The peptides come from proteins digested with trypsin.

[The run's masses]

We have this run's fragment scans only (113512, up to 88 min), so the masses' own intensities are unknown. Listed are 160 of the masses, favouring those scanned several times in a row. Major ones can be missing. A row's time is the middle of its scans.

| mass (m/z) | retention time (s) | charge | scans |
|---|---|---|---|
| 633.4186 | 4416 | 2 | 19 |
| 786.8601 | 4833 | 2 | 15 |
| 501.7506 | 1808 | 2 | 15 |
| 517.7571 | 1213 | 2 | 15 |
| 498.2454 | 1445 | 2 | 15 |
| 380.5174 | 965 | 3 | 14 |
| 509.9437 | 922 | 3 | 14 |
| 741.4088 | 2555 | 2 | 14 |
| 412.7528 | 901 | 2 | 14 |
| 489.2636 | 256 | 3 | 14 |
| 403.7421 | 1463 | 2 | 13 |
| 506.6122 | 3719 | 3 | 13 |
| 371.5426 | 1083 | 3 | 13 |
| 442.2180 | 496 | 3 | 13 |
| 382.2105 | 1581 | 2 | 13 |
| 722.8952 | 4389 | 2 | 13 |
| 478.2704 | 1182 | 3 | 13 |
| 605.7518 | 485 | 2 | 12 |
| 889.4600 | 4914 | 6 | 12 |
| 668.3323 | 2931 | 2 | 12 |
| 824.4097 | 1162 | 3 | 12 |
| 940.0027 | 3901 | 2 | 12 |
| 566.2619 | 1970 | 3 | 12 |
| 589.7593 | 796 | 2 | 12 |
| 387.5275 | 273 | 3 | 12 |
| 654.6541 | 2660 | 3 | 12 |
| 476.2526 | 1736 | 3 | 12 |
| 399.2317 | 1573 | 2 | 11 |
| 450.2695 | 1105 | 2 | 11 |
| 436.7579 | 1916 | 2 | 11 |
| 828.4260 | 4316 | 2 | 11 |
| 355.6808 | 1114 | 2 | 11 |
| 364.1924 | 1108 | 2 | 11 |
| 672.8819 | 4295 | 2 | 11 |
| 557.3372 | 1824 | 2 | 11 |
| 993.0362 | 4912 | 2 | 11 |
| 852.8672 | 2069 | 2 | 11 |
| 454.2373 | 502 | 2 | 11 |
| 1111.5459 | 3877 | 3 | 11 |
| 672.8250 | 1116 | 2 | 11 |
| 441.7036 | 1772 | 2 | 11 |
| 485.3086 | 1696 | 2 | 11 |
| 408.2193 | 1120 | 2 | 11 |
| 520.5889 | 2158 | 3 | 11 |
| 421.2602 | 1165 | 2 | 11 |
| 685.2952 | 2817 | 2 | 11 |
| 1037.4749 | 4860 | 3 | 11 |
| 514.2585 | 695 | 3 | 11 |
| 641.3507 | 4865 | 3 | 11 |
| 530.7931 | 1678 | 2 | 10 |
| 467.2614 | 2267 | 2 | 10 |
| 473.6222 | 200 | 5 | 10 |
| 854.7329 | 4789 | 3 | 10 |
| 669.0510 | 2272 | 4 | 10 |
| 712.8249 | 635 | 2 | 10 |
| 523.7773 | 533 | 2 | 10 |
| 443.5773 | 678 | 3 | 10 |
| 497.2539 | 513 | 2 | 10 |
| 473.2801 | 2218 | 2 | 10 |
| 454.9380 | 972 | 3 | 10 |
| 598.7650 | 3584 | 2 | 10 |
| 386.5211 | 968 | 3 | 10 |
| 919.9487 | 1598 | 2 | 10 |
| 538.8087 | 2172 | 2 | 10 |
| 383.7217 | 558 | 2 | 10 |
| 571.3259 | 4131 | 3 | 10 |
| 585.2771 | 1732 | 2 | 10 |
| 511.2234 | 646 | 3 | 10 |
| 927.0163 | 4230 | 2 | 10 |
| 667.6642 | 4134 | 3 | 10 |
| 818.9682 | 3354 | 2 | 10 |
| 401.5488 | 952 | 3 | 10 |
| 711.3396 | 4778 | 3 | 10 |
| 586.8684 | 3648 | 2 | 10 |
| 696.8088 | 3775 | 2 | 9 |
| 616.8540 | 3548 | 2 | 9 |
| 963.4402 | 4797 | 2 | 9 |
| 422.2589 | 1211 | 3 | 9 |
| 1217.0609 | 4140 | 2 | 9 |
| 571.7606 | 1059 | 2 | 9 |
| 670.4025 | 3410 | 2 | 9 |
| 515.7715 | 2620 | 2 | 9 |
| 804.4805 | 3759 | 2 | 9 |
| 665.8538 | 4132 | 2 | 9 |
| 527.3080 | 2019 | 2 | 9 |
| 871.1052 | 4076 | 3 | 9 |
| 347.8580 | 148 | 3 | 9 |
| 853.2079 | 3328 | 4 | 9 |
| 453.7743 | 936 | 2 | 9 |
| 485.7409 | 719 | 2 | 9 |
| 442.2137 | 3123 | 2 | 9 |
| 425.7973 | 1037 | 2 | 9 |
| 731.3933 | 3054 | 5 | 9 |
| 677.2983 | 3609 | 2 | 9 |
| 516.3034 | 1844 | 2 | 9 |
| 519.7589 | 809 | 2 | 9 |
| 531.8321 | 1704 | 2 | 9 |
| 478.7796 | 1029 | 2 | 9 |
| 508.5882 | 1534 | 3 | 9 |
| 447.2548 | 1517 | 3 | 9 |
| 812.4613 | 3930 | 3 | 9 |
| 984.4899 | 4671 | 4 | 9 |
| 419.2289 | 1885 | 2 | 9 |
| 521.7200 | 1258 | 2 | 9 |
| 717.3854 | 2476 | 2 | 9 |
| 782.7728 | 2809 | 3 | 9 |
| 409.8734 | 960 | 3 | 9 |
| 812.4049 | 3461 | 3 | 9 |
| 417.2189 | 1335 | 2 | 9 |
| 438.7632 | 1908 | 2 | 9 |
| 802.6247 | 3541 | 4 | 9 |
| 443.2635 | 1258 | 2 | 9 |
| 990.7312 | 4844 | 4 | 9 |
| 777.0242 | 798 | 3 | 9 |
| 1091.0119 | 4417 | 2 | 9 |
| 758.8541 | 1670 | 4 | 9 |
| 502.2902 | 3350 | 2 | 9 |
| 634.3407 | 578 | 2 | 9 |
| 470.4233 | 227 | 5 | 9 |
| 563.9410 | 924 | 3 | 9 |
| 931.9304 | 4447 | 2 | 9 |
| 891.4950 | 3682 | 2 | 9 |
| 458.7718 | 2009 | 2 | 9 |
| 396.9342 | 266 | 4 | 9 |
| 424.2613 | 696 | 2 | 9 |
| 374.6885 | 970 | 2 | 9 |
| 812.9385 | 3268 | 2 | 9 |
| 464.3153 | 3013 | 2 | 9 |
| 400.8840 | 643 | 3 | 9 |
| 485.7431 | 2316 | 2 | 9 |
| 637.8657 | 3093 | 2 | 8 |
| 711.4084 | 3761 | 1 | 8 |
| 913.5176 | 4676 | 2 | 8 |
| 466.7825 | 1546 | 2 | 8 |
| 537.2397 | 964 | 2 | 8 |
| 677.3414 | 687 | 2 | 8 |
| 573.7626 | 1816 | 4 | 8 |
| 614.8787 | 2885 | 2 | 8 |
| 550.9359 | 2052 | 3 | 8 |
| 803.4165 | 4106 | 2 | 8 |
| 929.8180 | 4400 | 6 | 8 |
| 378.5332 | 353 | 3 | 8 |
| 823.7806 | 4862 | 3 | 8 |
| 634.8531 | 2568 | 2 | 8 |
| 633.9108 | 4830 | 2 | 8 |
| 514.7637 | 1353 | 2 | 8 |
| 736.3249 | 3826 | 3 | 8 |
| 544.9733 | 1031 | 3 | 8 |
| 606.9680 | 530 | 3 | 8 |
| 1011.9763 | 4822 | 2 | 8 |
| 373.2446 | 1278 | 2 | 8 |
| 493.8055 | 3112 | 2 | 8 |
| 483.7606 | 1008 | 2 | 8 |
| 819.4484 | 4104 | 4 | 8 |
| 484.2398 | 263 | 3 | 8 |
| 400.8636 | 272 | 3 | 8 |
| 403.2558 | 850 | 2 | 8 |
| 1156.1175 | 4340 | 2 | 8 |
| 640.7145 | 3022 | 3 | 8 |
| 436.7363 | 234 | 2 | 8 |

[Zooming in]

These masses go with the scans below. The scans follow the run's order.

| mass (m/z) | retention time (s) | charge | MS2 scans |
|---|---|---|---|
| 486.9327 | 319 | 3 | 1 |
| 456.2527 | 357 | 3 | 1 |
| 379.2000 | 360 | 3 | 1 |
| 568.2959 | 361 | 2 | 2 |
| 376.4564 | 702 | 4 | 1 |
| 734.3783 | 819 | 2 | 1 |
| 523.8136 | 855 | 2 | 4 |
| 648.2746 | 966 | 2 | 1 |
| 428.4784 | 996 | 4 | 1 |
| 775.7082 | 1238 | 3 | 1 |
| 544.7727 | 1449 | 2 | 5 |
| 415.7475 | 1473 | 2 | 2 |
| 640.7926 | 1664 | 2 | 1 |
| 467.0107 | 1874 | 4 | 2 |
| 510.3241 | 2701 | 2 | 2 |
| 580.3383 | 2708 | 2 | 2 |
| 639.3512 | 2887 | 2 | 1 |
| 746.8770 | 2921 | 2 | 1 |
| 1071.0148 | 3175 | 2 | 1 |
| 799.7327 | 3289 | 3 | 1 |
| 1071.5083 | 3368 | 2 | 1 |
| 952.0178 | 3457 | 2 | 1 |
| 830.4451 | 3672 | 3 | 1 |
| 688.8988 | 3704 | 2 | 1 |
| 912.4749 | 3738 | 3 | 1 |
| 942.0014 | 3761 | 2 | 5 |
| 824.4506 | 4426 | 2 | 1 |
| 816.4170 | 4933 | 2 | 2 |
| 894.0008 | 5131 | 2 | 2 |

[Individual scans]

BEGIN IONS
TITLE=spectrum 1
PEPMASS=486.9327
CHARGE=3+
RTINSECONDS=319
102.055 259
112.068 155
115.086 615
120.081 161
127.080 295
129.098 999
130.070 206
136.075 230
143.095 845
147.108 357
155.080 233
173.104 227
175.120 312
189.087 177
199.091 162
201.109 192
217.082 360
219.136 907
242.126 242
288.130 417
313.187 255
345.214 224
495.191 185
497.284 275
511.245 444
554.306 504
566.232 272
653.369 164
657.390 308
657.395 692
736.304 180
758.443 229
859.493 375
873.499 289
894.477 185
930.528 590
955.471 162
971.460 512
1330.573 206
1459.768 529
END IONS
Ions assigned:
y(6)	657.395
a(2)	115.086
y(9)	930.528
y(8)	859.493
immonium E	102.055
int. PSK	313.187
y(7)	758.443
y(3)	345.214
Candidate sequences:
1) AASEAVATTPSKPTK, good, 90%

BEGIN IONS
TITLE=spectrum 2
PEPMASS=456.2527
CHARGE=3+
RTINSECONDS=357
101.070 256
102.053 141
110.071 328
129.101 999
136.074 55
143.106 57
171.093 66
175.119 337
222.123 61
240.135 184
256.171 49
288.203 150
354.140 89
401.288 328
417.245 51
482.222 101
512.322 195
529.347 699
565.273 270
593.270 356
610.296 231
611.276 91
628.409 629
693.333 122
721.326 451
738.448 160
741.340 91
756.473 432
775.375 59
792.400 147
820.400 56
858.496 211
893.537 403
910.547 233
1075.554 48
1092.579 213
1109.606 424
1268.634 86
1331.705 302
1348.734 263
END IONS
Ions assigned:
y(4)	529.347
y(5)	628.409
b(6)-H2O	721.326
y(6)	756.473
y(9)	1109.606
y(7)	893.537
b(5)-H2O	593.270
y(1)	175.119
immonium H	110.071
y(3)	401.288
immonium Q	101.070
y(9)-NH3	1092.579
y(4)-NH3	512.322
b(2)-H2O	240.135
y(2)	288.203
b(5)	611.276
int. SEH	354.140
b(7)-H2O	820.400
Candidate sequences:
1) EKSEHQVQLIR, firm, 99%

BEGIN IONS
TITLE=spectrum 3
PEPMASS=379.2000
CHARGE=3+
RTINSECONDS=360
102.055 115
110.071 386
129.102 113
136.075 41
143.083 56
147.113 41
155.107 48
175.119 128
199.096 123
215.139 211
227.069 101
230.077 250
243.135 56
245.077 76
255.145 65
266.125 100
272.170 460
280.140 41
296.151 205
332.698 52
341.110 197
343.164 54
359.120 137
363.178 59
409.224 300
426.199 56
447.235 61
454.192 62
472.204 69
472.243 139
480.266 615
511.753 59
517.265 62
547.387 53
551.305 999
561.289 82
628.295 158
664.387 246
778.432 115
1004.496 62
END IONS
Ions assigned:
y(5)	551.305
y(4)	480.266
y(2)	272.170
immonium H	110.071
y(3)	409.224
int. DN	230.077
y(6)	664.387
a(2)	215.139
int. EDN-H2O	341.110
int. EDN	359.120
y(1)	175.119
immonium E	102.055
y(7)	778.432
int. ED	245.077
b(4)	472.204
y(2)-NH3	255.145
y(9)-H2O	1004.496
b(4)-H2O	454.192
y(8)²⁺	447.235
y(9)²⁺	511.753
b(2)	243.135
int. AA	143.083
y(6)²⁺	332.698
int. AAH	280.140
Candidate sequences:
1) IEDNLAAHPR, firm, 99%

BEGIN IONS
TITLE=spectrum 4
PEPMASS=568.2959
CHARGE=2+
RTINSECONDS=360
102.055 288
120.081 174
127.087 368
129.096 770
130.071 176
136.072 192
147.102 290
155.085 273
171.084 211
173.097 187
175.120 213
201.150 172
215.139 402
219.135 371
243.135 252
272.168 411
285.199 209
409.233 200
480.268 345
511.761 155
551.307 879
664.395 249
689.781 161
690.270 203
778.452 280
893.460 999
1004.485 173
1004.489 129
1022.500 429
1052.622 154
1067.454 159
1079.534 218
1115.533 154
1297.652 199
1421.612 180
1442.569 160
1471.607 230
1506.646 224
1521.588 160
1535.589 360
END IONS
The same neutral mass as scan 3, in a different charge state and at about the same time. Shared peaks include that scan's b(2), y(1), y(2), y(3), y(4), y(5), y(6) and y(9)²⁺.
Ions assigned:
y(8)	893.460
y(5)	551.307
y(9)	1022.500
y(2)	272.168
a(2)	215.139
y(4)	480.268
immonium E	102.055
b(2)	243.135
y(6)	664.395
y(1)	175.120
y(3)	409.233
y(9)²⁺	511.761
y(9)-H2O	1004.489
Candidate sequences:
1) IEDNLAAHPR, firm, 99%

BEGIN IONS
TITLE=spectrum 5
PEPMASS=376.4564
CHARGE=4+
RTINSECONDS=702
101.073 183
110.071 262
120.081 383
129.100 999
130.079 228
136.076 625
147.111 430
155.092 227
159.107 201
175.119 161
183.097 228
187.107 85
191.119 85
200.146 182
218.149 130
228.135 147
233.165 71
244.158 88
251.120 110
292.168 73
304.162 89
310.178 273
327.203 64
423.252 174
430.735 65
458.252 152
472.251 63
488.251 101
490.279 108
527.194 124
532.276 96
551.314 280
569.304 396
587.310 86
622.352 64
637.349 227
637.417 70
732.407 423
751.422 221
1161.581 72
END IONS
Ions assigned:
immonium Y	136.076
y(1)	147.111
y(5)	569.304
immonium H	110.071
b(8)-H2O²⁺	458.252
b(2)	228.135
y(8)²⁺	488.251
y(10)	1161.581
y(7)²⁺	430.735
y(4)	472.251
Candidate sequences:
1) LNISVDYKPSTHK at M+1, fair, 75%
2) LNLSVDYKPSTHK at M+1, speculative, 20%
I/L variants: identical fragment masses.

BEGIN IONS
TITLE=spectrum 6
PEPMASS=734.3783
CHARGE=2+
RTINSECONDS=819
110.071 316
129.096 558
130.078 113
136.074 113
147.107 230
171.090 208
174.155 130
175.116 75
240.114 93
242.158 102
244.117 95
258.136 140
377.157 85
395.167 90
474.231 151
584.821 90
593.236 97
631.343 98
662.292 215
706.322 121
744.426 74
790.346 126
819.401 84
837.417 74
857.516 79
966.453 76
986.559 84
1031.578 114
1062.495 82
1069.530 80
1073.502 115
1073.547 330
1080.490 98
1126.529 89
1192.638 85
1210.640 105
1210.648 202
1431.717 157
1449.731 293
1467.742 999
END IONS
Ions assigned:
parent	1467.742
immonium H	110.071
b(6)-H2O	706.322
y(10)	1210.640
y(5)	631.343
b(9)	1080.490
b(5)-H2O	593.236
b(3)	395.167
b(3)-H2O	377.157
y(10)-H2O	1192.638
y(8)	986.559
b(7)-H2O	819.401
b(9)-H2O	1062.495
y(7)	857.516
b(8)	966.453
b(7)	837.417
y(6)	744.426
Candidate sequences:
1) EQHSELIENLQK, firm, 99%

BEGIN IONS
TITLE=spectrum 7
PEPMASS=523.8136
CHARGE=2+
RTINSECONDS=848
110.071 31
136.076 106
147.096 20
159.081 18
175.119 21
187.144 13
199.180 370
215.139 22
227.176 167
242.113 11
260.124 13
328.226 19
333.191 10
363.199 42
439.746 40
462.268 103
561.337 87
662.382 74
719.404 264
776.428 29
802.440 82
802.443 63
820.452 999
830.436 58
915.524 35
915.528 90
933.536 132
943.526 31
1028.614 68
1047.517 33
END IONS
Ions assigned:
y(8)	820.452
a(2)	199.180
y(7)	719.404
b(2)	227.176
y(9)	933.536
y(4)	462.268
y(5)	561.337
y(6)	662.382
y(8)-H2O	802.443
y(3)	363.199
y(9)-H2O	915.524
int. LT	215.139
y(1)	175.119
b(3)	328.226
int. LT-CO	187.144
int. TGT	260.124
int. TGT-H2O	242.113
Candidate sequences:
1) ILTGTVVSTR, firm, 99%

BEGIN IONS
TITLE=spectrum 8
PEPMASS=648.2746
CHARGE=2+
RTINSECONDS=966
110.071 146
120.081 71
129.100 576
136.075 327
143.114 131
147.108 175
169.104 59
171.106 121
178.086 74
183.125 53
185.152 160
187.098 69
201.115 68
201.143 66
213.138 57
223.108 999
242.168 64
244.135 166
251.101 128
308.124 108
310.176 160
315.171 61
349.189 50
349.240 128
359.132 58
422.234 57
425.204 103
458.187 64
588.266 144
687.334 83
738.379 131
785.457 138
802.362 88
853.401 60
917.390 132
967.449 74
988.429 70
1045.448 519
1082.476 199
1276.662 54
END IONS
Ions assigned:
a(2)	223.108
y(9)	1045.448
immonium Y	136.075
y(2)	310.176
y(4)	588.266
y(7)	917.390
b(2)	251.101
b(3)	308.124
y(3)	425.204
y(6)	802.362
y(5)	687.334
y(8)	988.429
Candidate sequences:
1) SYGADDVYDYK, firm, 99%

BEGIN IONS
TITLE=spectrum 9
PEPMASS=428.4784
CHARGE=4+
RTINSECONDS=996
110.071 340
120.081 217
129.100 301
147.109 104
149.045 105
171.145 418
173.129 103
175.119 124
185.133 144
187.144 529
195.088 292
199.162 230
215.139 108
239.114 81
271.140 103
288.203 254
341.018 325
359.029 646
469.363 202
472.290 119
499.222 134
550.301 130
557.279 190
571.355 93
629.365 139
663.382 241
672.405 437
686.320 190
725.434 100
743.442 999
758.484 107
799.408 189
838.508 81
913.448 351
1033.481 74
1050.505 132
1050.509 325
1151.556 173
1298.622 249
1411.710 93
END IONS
Ions assigned:
y(8)	913.448
immonium H	110.071
y(9)	1050.509
y(11)	1298.622
immonium F	120.081
y(6)	686.320
y(5)	557.279
y(7)	799.408
y(10)	1151.556
y(1)	175.119
y(12)	1411.710
y(9)-NH3	1033.481
Candidate sequences:
1) VVTLFTHNLESSHAR, firm, 99%

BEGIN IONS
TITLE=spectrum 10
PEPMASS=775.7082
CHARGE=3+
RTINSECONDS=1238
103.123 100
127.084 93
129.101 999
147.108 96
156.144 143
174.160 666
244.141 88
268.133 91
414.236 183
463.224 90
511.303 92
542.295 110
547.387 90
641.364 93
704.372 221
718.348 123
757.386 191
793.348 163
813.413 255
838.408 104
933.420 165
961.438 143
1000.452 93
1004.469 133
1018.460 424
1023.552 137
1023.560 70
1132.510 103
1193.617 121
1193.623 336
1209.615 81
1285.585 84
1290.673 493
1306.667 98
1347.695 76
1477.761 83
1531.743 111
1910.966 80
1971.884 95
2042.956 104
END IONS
Ions assigned:
y(1)-H2O	129.101
y(9)	933.420
y(10)	1004.469
b(11)	838.408
y(12)	1132.510
Candidate sequences:
1) EAGAAGAAPAAVGGAAGAAGEEAAAEEK, tentative, 60%

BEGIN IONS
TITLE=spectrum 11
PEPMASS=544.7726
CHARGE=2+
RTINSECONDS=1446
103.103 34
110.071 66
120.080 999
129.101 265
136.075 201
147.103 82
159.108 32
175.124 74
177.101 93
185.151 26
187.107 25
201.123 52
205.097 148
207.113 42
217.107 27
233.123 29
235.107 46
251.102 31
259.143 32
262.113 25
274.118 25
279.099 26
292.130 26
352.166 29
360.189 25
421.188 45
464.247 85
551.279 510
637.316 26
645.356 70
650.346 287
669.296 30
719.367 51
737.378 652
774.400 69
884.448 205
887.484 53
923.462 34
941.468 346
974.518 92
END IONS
Ions assigned:
immonium F	120.080
y(7)	737.378
y(5)	551.279
y(9)	941.468
y(6)	650.346
y(8)	884.448
b(2)	205.097
a(2)	177.101
y(4)	464.247
y(7)-H2O	719.367
int. FS	235.107
b(4)-H2O	421.188
int. FS-CO	207.113
y(9)-H2O	923.462
y(2)-NH3	259.143
b(3)	352.166
int. GFS	292.130
int. SV	187.107
y(3)-NH3	360.189
int. GFS-H2O	274.118
Candidate sequences:
1) FGFSVSSTTR, firm, 99%
Apparently also in the isolation window: ISLEGVNVEK (2+, m/z 544.30): b(2) 201.123, y(6) 645.356, y(7) 774.400, y(8) 887.484, y(9) 974.518

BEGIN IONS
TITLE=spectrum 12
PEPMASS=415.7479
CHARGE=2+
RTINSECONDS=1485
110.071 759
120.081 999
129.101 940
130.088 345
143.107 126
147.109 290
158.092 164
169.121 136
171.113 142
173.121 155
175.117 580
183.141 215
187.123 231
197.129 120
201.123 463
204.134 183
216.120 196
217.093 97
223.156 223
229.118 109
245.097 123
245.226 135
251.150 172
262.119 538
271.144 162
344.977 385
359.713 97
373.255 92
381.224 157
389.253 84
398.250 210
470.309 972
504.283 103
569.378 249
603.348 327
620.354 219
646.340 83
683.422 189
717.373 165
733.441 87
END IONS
Ions assigned:
immonium F	120.081
y(4)	470.309
y(1)	175.117
b(2)	262.119
y(5)	569.378
y(6)	683.422
y(1)-NH3	158.092
y(3)	373.255
Candidate sequences:
1) FNVPVVR, good, 90%

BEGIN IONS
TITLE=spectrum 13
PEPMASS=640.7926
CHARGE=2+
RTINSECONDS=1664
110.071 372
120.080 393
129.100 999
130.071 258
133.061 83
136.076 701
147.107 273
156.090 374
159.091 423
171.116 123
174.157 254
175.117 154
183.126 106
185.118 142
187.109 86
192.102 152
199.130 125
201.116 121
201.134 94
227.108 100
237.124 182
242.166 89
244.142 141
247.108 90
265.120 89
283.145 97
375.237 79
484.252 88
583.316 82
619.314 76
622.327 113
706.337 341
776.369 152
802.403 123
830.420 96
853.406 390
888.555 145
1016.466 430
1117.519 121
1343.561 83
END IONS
Ions assigned:
immonium Y	136.076
y(8)	1016.466
immonium F	120.080
y(7)	853.406
y(6)	706.337
a(2)	237.124
y(1)	175.117
y(2)-H2O	244.142
y(9)	1117.519
b(2)-H2O	247.108
b(2)	265.120
y(3)	375.237
y(5)	619.314
Candidate sequences:
1) YTYFSEDLSR, firm, 99%

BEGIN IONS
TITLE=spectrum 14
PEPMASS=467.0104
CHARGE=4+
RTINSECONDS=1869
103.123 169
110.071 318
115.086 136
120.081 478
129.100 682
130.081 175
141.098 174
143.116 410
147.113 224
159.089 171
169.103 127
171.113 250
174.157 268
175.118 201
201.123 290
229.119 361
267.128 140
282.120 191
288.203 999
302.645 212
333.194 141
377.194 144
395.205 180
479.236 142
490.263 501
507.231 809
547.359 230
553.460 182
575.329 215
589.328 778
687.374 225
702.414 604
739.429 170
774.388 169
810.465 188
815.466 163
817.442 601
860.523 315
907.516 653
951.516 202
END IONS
Ions assigned:
b(6)	507.231
y(8)	907.516
immonium H	110.071
y(1)	147.113
int. PAAHVV	575.329
b(7)²⁺	302.645
b(3)	282.120
y(7)	810.465
immonium W	159.089
y(6)	739.429
b(9)	774.388
int. PAAH	377.194
a(6)	479.236
y(2)	333.194
Candidate sequences:
1) SGHPGAPLGLAPAAHVVWK, firm, 99%

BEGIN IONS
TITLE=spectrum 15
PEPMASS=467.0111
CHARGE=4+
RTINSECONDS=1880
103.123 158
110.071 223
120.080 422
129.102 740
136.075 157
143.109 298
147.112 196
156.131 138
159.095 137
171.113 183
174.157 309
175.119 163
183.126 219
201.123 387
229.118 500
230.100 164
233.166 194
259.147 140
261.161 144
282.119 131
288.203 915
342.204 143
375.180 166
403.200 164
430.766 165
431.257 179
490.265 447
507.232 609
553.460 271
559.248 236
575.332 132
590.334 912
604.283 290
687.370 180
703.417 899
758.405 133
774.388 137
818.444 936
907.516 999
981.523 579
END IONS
The same precursor as scan 14 and at about the same time. Recurring here: that scan's b(3), b(6), b(9), y(1) and y(8).
Ions assigned:
y(8)	907.516
y(1)-H2O	129.102
b(6)	507.232
b(7)	604.283
immonium H	110.071
y(1)	147.112
b(9)	774.388
int. PAAHVV	575.332
b(3)	282.119
Candidate sequences:
1) SGHPGAPLGLAPAAHVVWK, good, 90%

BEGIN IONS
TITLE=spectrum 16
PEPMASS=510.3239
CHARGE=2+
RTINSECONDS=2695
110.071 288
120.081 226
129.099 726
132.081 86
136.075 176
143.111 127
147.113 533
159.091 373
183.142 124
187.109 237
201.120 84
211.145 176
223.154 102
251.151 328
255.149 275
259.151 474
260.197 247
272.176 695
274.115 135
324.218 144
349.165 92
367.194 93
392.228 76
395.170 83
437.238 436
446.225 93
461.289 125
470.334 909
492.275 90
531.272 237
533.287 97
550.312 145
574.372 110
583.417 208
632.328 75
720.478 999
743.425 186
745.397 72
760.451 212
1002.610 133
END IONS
Ions assigned:
y(6)	720.478
y(4)	470.334
a(2)	272.176
y(1)	147.113
immonium W	159.091
int. IH	251.151
immonium H	110.071
y(2)	260.197
b(6)	760.451
y(5)	583.417
int. LP	211.145
b(4)	550.312
int. IHLP	461.289
int. IH-CO	223.154
Candidate sequences:
1) WIHLPIIK, firm, 99%

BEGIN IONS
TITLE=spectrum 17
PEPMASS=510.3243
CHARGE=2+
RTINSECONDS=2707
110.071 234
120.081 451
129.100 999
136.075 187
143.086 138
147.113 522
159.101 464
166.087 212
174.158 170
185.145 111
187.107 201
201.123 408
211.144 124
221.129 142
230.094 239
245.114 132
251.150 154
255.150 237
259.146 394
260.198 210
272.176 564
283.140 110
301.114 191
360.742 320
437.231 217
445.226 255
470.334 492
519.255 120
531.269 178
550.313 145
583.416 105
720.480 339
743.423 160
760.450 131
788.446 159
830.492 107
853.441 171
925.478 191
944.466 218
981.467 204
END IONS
Same precursor as scan 16 and at about the same time. The peaks in common include scan 16's b(4), b(6), y(1), y(2), y(4), y(5) and y(6).
Ions assigned:
a(2)	272.176
y(1)	147.113
y(4)	470.334
y(6)	720.480
y(6)²⁺	360.742
immonium H	110.071
b(3)	437.231
y(2)	260.198
b(4)	550.313
b(6)	760.450
y(5)	583.416
Candidate sequences:
1) WIHLPIIK, firm, 99%

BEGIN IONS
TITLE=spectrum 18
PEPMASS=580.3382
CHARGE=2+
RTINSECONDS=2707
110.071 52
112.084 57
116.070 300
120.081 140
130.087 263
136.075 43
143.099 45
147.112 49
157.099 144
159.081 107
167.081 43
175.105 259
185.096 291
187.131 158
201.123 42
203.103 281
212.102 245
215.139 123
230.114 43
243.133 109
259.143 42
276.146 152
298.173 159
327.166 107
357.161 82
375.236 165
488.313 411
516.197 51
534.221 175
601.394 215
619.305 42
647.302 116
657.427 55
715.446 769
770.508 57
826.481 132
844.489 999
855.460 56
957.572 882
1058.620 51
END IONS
Ions assigned:
y(7)	844.489
y(8)	957.572
y(6)	715.446
b(2)	203.103
a(2)	175.105
y(3)	375.236
b(3)-H2O	298.173
y(7)-H2O	826.481
int. TL	215.139
int. LE	243.133
y(9)	1058.620
int. VT	201.123
y(2)-NH3	259.143
Candidate sequences:
1) TTLENLLVTR, firm, 99%

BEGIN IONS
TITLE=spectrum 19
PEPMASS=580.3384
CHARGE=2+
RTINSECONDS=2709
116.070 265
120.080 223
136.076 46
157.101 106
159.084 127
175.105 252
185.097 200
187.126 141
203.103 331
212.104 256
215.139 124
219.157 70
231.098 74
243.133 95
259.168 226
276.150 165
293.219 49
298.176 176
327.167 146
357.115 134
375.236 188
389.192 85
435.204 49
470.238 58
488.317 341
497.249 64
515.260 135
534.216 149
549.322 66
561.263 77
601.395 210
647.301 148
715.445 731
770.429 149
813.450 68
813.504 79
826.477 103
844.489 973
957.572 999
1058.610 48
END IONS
Same precursor as scan 18 and at about the same time. Shared peaks include that scan's b(2), y(3), y(6), y(7), y(8) and y(9).
Ions assigned:
y(8)	957.572
y(7)	844.489
y(6)	715.445
y(4)	488.317
b(2)	203.103
a(2)	175.105
y(5)	601.395
y(3)	375.236
b(3)-H2O	298.176
int. TL	215.139
y(7)-H2O	826.477
int. LE	243.133
y(9)	1058.610
Candidate sequences:
1) TTLENLLVTR, firm, 99%

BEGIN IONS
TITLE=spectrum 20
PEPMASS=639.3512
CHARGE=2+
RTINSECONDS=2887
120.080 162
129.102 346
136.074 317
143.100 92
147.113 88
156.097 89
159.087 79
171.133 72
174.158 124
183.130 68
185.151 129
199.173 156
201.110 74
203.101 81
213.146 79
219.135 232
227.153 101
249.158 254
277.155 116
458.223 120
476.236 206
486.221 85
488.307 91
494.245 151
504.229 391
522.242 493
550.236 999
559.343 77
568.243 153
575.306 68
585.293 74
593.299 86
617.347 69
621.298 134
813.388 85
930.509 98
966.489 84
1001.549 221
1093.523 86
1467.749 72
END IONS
Ions assigned:
y(1)-H2O	129.102
immonium Y	136.074
a(2)	249.158
y(9)	1001.549
b(2)	277.155
y(8)	930.509
y(1)	147.113
y(5)	617.347
Candidate sequences:
1) LYAAEIILDEK, good, 90%

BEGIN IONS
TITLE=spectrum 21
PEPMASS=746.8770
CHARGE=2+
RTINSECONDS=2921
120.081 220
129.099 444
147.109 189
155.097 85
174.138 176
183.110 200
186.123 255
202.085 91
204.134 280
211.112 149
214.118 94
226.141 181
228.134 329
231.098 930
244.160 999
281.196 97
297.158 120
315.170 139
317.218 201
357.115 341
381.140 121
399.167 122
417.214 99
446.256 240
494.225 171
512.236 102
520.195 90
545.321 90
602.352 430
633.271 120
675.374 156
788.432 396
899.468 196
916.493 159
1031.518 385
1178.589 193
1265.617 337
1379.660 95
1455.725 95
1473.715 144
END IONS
Ions assigned:
y(6)	602.352
y(7)	788.432
y(9)	1031.518
y(11)	1265.617
b(2)	228.134
y(2)	204.134
y(2)-H2O	186.123
immonium F	120.081
y(3)	317.218
y(8)-NH3	899.468
y(10)	1178.589
y(8)	916.493
b(3)	315.170
b(3)-H2O	297.158
y(12)	1379.660
Candidate sequences:
1) INSFDQWGVELGK, firm, 99%

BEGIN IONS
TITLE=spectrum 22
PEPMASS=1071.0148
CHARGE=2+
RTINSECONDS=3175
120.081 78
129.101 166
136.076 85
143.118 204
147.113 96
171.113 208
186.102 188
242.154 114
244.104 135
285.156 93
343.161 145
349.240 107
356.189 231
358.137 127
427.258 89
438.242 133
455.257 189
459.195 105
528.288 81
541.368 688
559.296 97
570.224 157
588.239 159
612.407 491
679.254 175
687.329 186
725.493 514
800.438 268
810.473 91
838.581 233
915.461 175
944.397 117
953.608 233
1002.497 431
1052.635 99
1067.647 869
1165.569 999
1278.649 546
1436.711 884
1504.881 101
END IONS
Ions assigned:
y(9)	1165.569
y(12)	1436.711
y(10)	1278.649
y(8)	1002.497
y(6)	800.438
y(7)	915.461
b(5)-H2O	588.239
b(3)	358.137
y(4)	559.296
immonium Y	136.076
immonium F	120.081
Candidate sequences:
1) ENNFTVSAIYSDLQQQQR, good, 90%

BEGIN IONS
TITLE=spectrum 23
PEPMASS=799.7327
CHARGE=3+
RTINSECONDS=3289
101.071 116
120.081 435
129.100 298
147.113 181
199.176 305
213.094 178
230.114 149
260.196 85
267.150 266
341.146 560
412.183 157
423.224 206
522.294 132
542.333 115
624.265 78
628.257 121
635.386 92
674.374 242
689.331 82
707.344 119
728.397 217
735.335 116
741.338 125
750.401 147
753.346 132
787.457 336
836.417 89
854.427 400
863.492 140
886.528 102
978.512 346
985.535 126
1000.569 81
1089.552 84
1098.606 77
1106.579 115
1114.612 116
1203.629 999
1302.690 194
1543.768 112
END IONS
Ions assigned:
y(10)	1203.629
int. DPQ	341.146
immonium F	120.081
b(8)	854.427
y(8)	978.512
y(3)	423.224
y(1)	147.113
int. PQDA	412.183
y(6)	750.401
y(7)	863.492
y(4)	522.294
immonium Q	101.071
y(9)	1106.579
y(13)	1543.768
y(5)	635.386
b(8)-H2O	836.417
y(9)-NH3	1089.552
int. PQDAPD	624.265
Candidate sequences:
1) LITDPQDAPDQPQDLDIVFEK, firm, 99%

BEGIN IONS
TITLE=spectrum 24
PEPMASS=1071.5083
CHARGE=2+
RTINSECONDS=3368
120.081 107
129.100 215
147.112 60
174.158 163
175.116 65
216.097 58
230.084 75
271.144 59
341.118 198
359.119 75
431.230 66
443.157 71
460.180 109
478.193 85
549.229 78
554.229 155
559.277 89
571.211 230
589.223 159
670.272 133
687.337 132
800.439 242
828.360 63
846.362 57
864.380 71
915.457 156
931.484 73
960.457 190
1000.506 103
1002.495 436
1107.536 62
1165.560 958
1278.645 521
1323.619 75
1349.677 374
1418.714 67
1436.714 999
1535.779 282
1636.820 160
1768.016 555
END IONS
Against scan 22, this peptide measures about 0.99 Da heavier. Shared peaks include scan 22's y(6), y(7), y(8), y(9), y(10) and y(12). Shifted by that mass: that scan's b(3) to 359.119.
Ions assigned:
y(12)	1436.714
y(9)	1165.560
y(10)	1278.645
y(8)	1002.495
y(11)	1349.677
y(13)	1535.779
y(6)	800.439
y(14)	1636.820
b(5)-H2O	589.223
y(7)	915.457
immonium F	120.081
int. NN[Deamidated]FT	478.193
b(3)	359.119
b(8)	864.380
y(12)-H2O	1418.714
y(3)	431.230
y(1)	175.116
a(2)	216.097
b(8)-H2O	846.362
Candidate sequences:
1) ENN[Deamidated]FTVSAIYSDLQQQQR, tentative, 60%
2) EN[Deamidated]NFTVSAIYSDLQQQQR, tentative, 40%
The site of the modification is ambiguous.

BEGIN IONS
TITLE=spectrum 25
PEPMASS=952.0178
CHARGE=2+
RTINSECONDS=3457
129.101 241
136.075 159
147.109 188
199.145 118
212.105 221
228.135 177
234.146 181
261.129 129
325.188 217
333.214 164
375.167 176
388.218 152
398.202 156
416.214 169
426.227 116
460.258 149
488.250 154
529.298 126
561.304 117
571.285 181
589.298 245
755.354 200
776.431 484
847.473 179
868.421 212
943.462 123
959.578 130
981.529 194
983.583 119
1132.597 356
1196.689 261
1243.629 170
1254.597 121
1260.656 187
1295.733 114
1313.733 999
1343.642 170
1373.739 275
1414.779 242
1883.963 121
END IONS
Ions assigned:
y(7)	776.431
y(11)	1132.597
y(13)	1373.739
y(1)-H2O	129.101
y(12)	1260.656
y(8)	847.473
y(12)-NH3	1243.629
b(5)	416.214
b(5)-H2O	398.202
a(5)	388.218
b(6)	529.298
Candidate sequences:
1) SGTGLILQGDLAPATNVFK at M+1, good, 90%
Apparently also in the isolation window: YPNLTPEQLSEAIIVSK (2+, m/z 951.51): y(2) 234.146, y(3) 333.214, b(3) 375.167, b(4) 488.250, b(5) 589.298, y(9) 959.578, y(12) 1313.733, b(12) 1343.642, y(13) 1414.779

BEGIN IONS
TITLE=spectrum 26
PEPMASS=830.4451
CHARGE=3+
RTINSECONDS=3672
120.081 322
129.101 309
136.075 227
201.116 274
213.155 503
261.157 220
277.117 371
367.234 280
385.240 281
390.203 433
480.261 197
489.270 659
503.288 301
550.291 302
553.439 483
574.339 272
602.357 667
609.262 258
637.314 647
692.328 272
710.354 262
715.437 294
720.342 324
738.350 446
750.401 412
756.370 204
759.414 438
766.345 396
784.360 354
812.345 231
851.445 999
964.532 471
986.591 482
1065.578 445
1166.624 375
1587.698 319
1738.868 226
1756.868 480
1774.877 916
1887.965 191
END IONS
Ions assigned:
y(8)	851.445
y(17)	1774.877
b(5)	602.357
b(4)	489.270
y(6)	637.314
y(17)-H2O	1756.868
y(9)	964.532
y(10)	1065.578
int. LFE	390.203
y(7)	750.401
y(11)	1166.624
int. FE	277.117
immonium F	120.081
y(1)-H2O	129.101
int. LFEI	503.288
b(6)	715.437
int. PNGPNE	609.262
y(2)	261.157
y(18)	1887.965
Candidate sequences:
1) VLFEIIPNGPNETTITLSSTTNK, firm, 99%

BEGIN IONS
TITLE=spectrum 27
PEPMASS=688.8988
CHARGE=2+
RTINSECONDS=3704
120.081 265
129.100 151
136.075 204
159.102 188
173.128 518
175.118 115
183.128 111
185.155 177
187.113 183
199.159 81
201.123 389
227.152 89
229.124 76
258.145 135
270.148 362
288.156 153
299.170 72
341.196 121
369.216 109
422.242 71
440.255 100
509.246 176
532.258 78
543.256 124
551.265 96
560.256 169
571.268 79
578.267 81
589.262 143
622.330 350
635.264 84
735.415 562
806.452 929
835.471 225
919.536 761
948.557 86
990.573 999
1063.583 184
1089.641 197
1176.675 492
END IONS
Ions assigned:
y(9)	990.573
y(7)	806.452
y(8)	919.536
y(6)	735.415
a(2)	173.128
y(11)	1176.675
b(2)	201.123
b(3)-H2O	270.148
y(5)	622.330
immonium Y	136.075
y(10)	1089.641
y(4)	509.246
b(3)	288.156
int. SVA	258.145
y(1)	175.118
b(4)-H2O	369.216
b(5)-H2O	440.255
Candidate sequences:
1) SLSVALALINYGR, firm, 99%

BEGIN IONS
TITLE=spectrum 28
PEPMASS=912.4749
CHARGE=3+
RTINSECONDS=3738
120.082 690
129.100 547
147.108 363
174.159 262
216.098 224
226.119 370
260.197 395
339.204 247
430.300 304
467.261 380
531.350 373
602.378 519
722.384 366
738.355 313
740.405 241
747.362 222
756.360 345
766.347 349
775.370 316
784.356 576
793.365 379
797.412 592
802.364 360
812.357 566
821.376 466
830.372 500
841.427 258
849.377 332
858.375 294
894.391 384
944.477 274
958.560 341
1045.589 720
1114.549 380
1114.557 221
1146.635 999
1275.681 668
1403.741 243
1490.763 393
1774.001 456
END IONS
Ions assigned:
y(11)	1146.635
y(10)	1045.589
immonium F	120.082
y(12)	1275.681
b(8)	797.412
y(6)	602.378
y(2)	260.197
y(14)	1490.763
b(4)	467.261
y(5)	531.350
b(2)	226.119
b(7)-H2O	722.384
y(9)	958.560
y(4)	430.300
b(9)	944.477
b(3)	339.204
y(13)	1403.741
b(7)	740.405
int. QS	216.098
b(11)-H2O	1114.557
Candidate sequences:
1) PQLQSSVGFSTLSQETSENLATGILK, firm, 99%

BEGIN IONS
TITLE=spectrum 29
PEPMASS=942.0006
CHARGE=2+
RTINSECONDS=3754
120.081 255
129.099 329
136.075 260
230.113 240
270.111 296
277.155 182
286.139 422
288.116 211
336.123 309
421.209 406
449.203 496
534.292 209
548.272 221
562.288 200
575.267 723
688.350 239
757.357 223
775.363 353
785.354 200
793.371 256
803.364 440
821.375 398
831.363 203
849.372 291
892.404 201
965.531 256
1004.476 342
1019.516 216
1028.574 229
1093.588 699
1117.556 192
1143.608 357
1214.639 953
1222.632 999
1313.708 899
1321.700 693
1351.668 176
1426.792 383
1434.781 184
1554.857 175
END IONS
Ions assigned:
y(12)	1222.632
y(11)	1093.588
y(13)	1321.700
b(4)	449.203
b(3)	286.139
a(4)	421.209
immonium Y	136.075
y(9)	965.531
int. GAT	230.113
a(5)	534.292
b(5)	562.288
y(14)	1434.781
Candidate sequences:
1) IGDYLVEGATYEAAVALK, good, 90%

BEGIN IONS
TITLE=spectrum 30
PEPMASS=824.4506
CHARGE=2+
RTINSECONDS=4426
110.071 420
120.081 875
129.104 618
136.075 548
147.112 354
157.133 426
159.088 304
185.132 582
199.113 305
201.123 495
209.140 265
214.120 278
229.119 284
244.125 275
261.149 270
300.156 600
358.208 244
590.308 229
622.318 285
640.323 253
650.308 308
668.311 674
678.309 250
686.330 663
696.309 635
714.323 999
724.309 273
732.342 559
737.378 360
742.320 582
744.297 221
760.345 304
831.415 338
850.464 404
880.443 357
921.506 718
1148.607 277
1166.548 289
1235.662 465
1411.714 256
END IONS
Ions assigned:
immonium F	120.081
y(8)	921.506
b(3)	300.156
b(2)	185.132
y(11)	1235.662
a(2)	157.133
y(7)	850.464
y(6)	737.378
y(1)	147.112
y(5)	590.308
Candidate sequences:
1) ALDLSNLALFNLSEK, firm, 99%

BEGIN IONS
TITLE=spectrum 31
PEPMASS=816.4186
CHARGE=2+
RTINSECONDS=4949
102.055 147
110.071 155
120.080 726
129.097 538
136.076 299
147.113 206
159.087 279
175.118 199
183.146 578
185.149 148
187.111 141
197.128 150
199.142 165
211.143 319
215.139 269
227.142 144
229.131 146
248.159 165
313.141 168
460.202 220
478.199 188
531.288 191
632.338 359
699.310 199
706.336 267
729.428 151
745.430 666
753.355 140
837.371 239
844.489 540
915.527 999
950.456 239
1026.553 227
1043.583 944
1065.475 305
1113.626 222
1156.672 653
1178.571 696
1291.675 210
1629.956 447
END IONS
Ions assigned:
y(10)	1178.571
y(9)	1065.475
a(2)	215.139
y(6)	706.336
y(7)	837.371
y(8)	950.456
y(4)-H2O	460.202
y(11)	1291.675
y(1)	147.113
y(2)	248.159
a(1)	102.055
Candidate sequences:
1) ELPILDLMIDDDTK at M+1, firm, 99%

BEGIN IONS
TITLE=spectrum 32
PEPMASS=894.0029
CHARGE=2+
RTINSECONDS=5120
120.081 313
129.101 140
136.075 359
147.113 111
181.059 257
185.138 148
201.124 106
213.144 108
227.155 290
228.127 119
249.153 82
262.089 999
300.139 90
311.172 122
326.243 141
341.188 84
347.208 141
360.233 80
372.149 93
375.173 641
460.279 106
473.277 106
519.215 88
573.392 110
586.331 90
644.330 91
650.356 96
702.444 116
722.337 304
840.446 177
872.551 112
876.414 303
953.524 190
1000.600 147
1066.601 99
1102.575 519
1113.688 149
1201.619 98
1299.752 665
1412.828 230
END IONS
Ions assigned:
b(2)	262.089
y(12)	1299.752
b(3)	375.173
y(13)	1412.828
y(10)	1113.688
y(9)	1000.600
y(1)-H2O	129.101
b(3)-CH4SO	311.172
y(6)	702.444
y(8)	872.551
y(1)	147.113
y(5)	573.392
Candidate sequences:
1) NM[Oxidation]LIGELQAVELLLSK, firm, 99%

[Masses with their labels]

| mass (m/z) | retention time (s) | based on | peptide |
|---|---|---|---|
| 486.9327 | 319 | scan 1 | AASEAVATTPSKPTK |
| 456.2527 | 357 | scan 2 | EKSEHQVQLIR |
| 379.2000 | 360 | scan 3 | IEDNLAAHPR |
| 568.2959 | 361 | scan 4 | IEDNLAAHPR |
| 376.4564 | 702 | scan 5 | LNISVDYKPSTHK at M+1 (I or L uncertain) |
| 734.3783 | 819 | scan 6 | EQHSELIENLQK |
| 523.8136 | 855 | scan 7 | ILTGTVVSTR |
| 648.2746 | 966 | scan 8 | SYGADDVYDYK |
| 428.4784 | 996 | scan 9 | VVTLFTHNLESSHAR |
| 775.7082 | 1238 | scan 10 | EAGAAGAAPAAVGGAAGAAGEEAAAEEK (uncertain) |
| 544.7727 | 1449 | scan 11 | FGFSVSSTTR |
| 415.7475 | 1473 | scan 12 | FNVPVVR |
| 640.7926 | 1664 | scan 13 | YTYFSEDLSR |
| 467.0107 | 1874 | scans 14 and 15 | SGHPGAPLGLAPAAHVVWK |
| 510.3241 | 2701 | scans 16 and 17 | WIHLPIIK |
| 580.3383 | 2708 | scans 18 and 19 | TTLENLLVTR |
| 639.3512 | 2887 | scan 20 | LYAAEIILDEK |
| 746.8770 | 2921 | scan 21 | INSFDQWGVELGK |
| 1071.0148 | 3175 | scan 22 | ENNFTVSAIYSDLQQQQR |
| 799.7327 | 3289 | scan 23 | LITDPQDAPDQPQDLDIVFEK |
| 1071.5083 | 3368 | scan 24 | ENN[Deamidated]FTVSAIYSDLQQQQR (site uncertain) |
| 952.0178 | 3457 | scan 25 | SGTGLILQGDLAPATNVFK at M+1 |
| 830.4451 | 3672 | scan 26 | VLFEIIPNGPNETTITLSSTTNK |
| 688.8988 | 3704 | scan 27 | SLSVALALINYGR |
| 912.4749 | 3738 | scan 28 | PQLQSSVGFSTLSQETSENLATGILK |
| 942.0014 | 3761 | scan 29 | IGDYLVEGATYEAAVALK |
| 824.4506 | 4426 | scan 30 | ALDLSNLALFNLSEK |
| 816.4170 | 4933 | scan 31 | ELPILDLMIDDDTK at M+1 |
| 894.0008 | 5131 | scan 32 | NM[Oxidation]LIGELQAVELLLSK |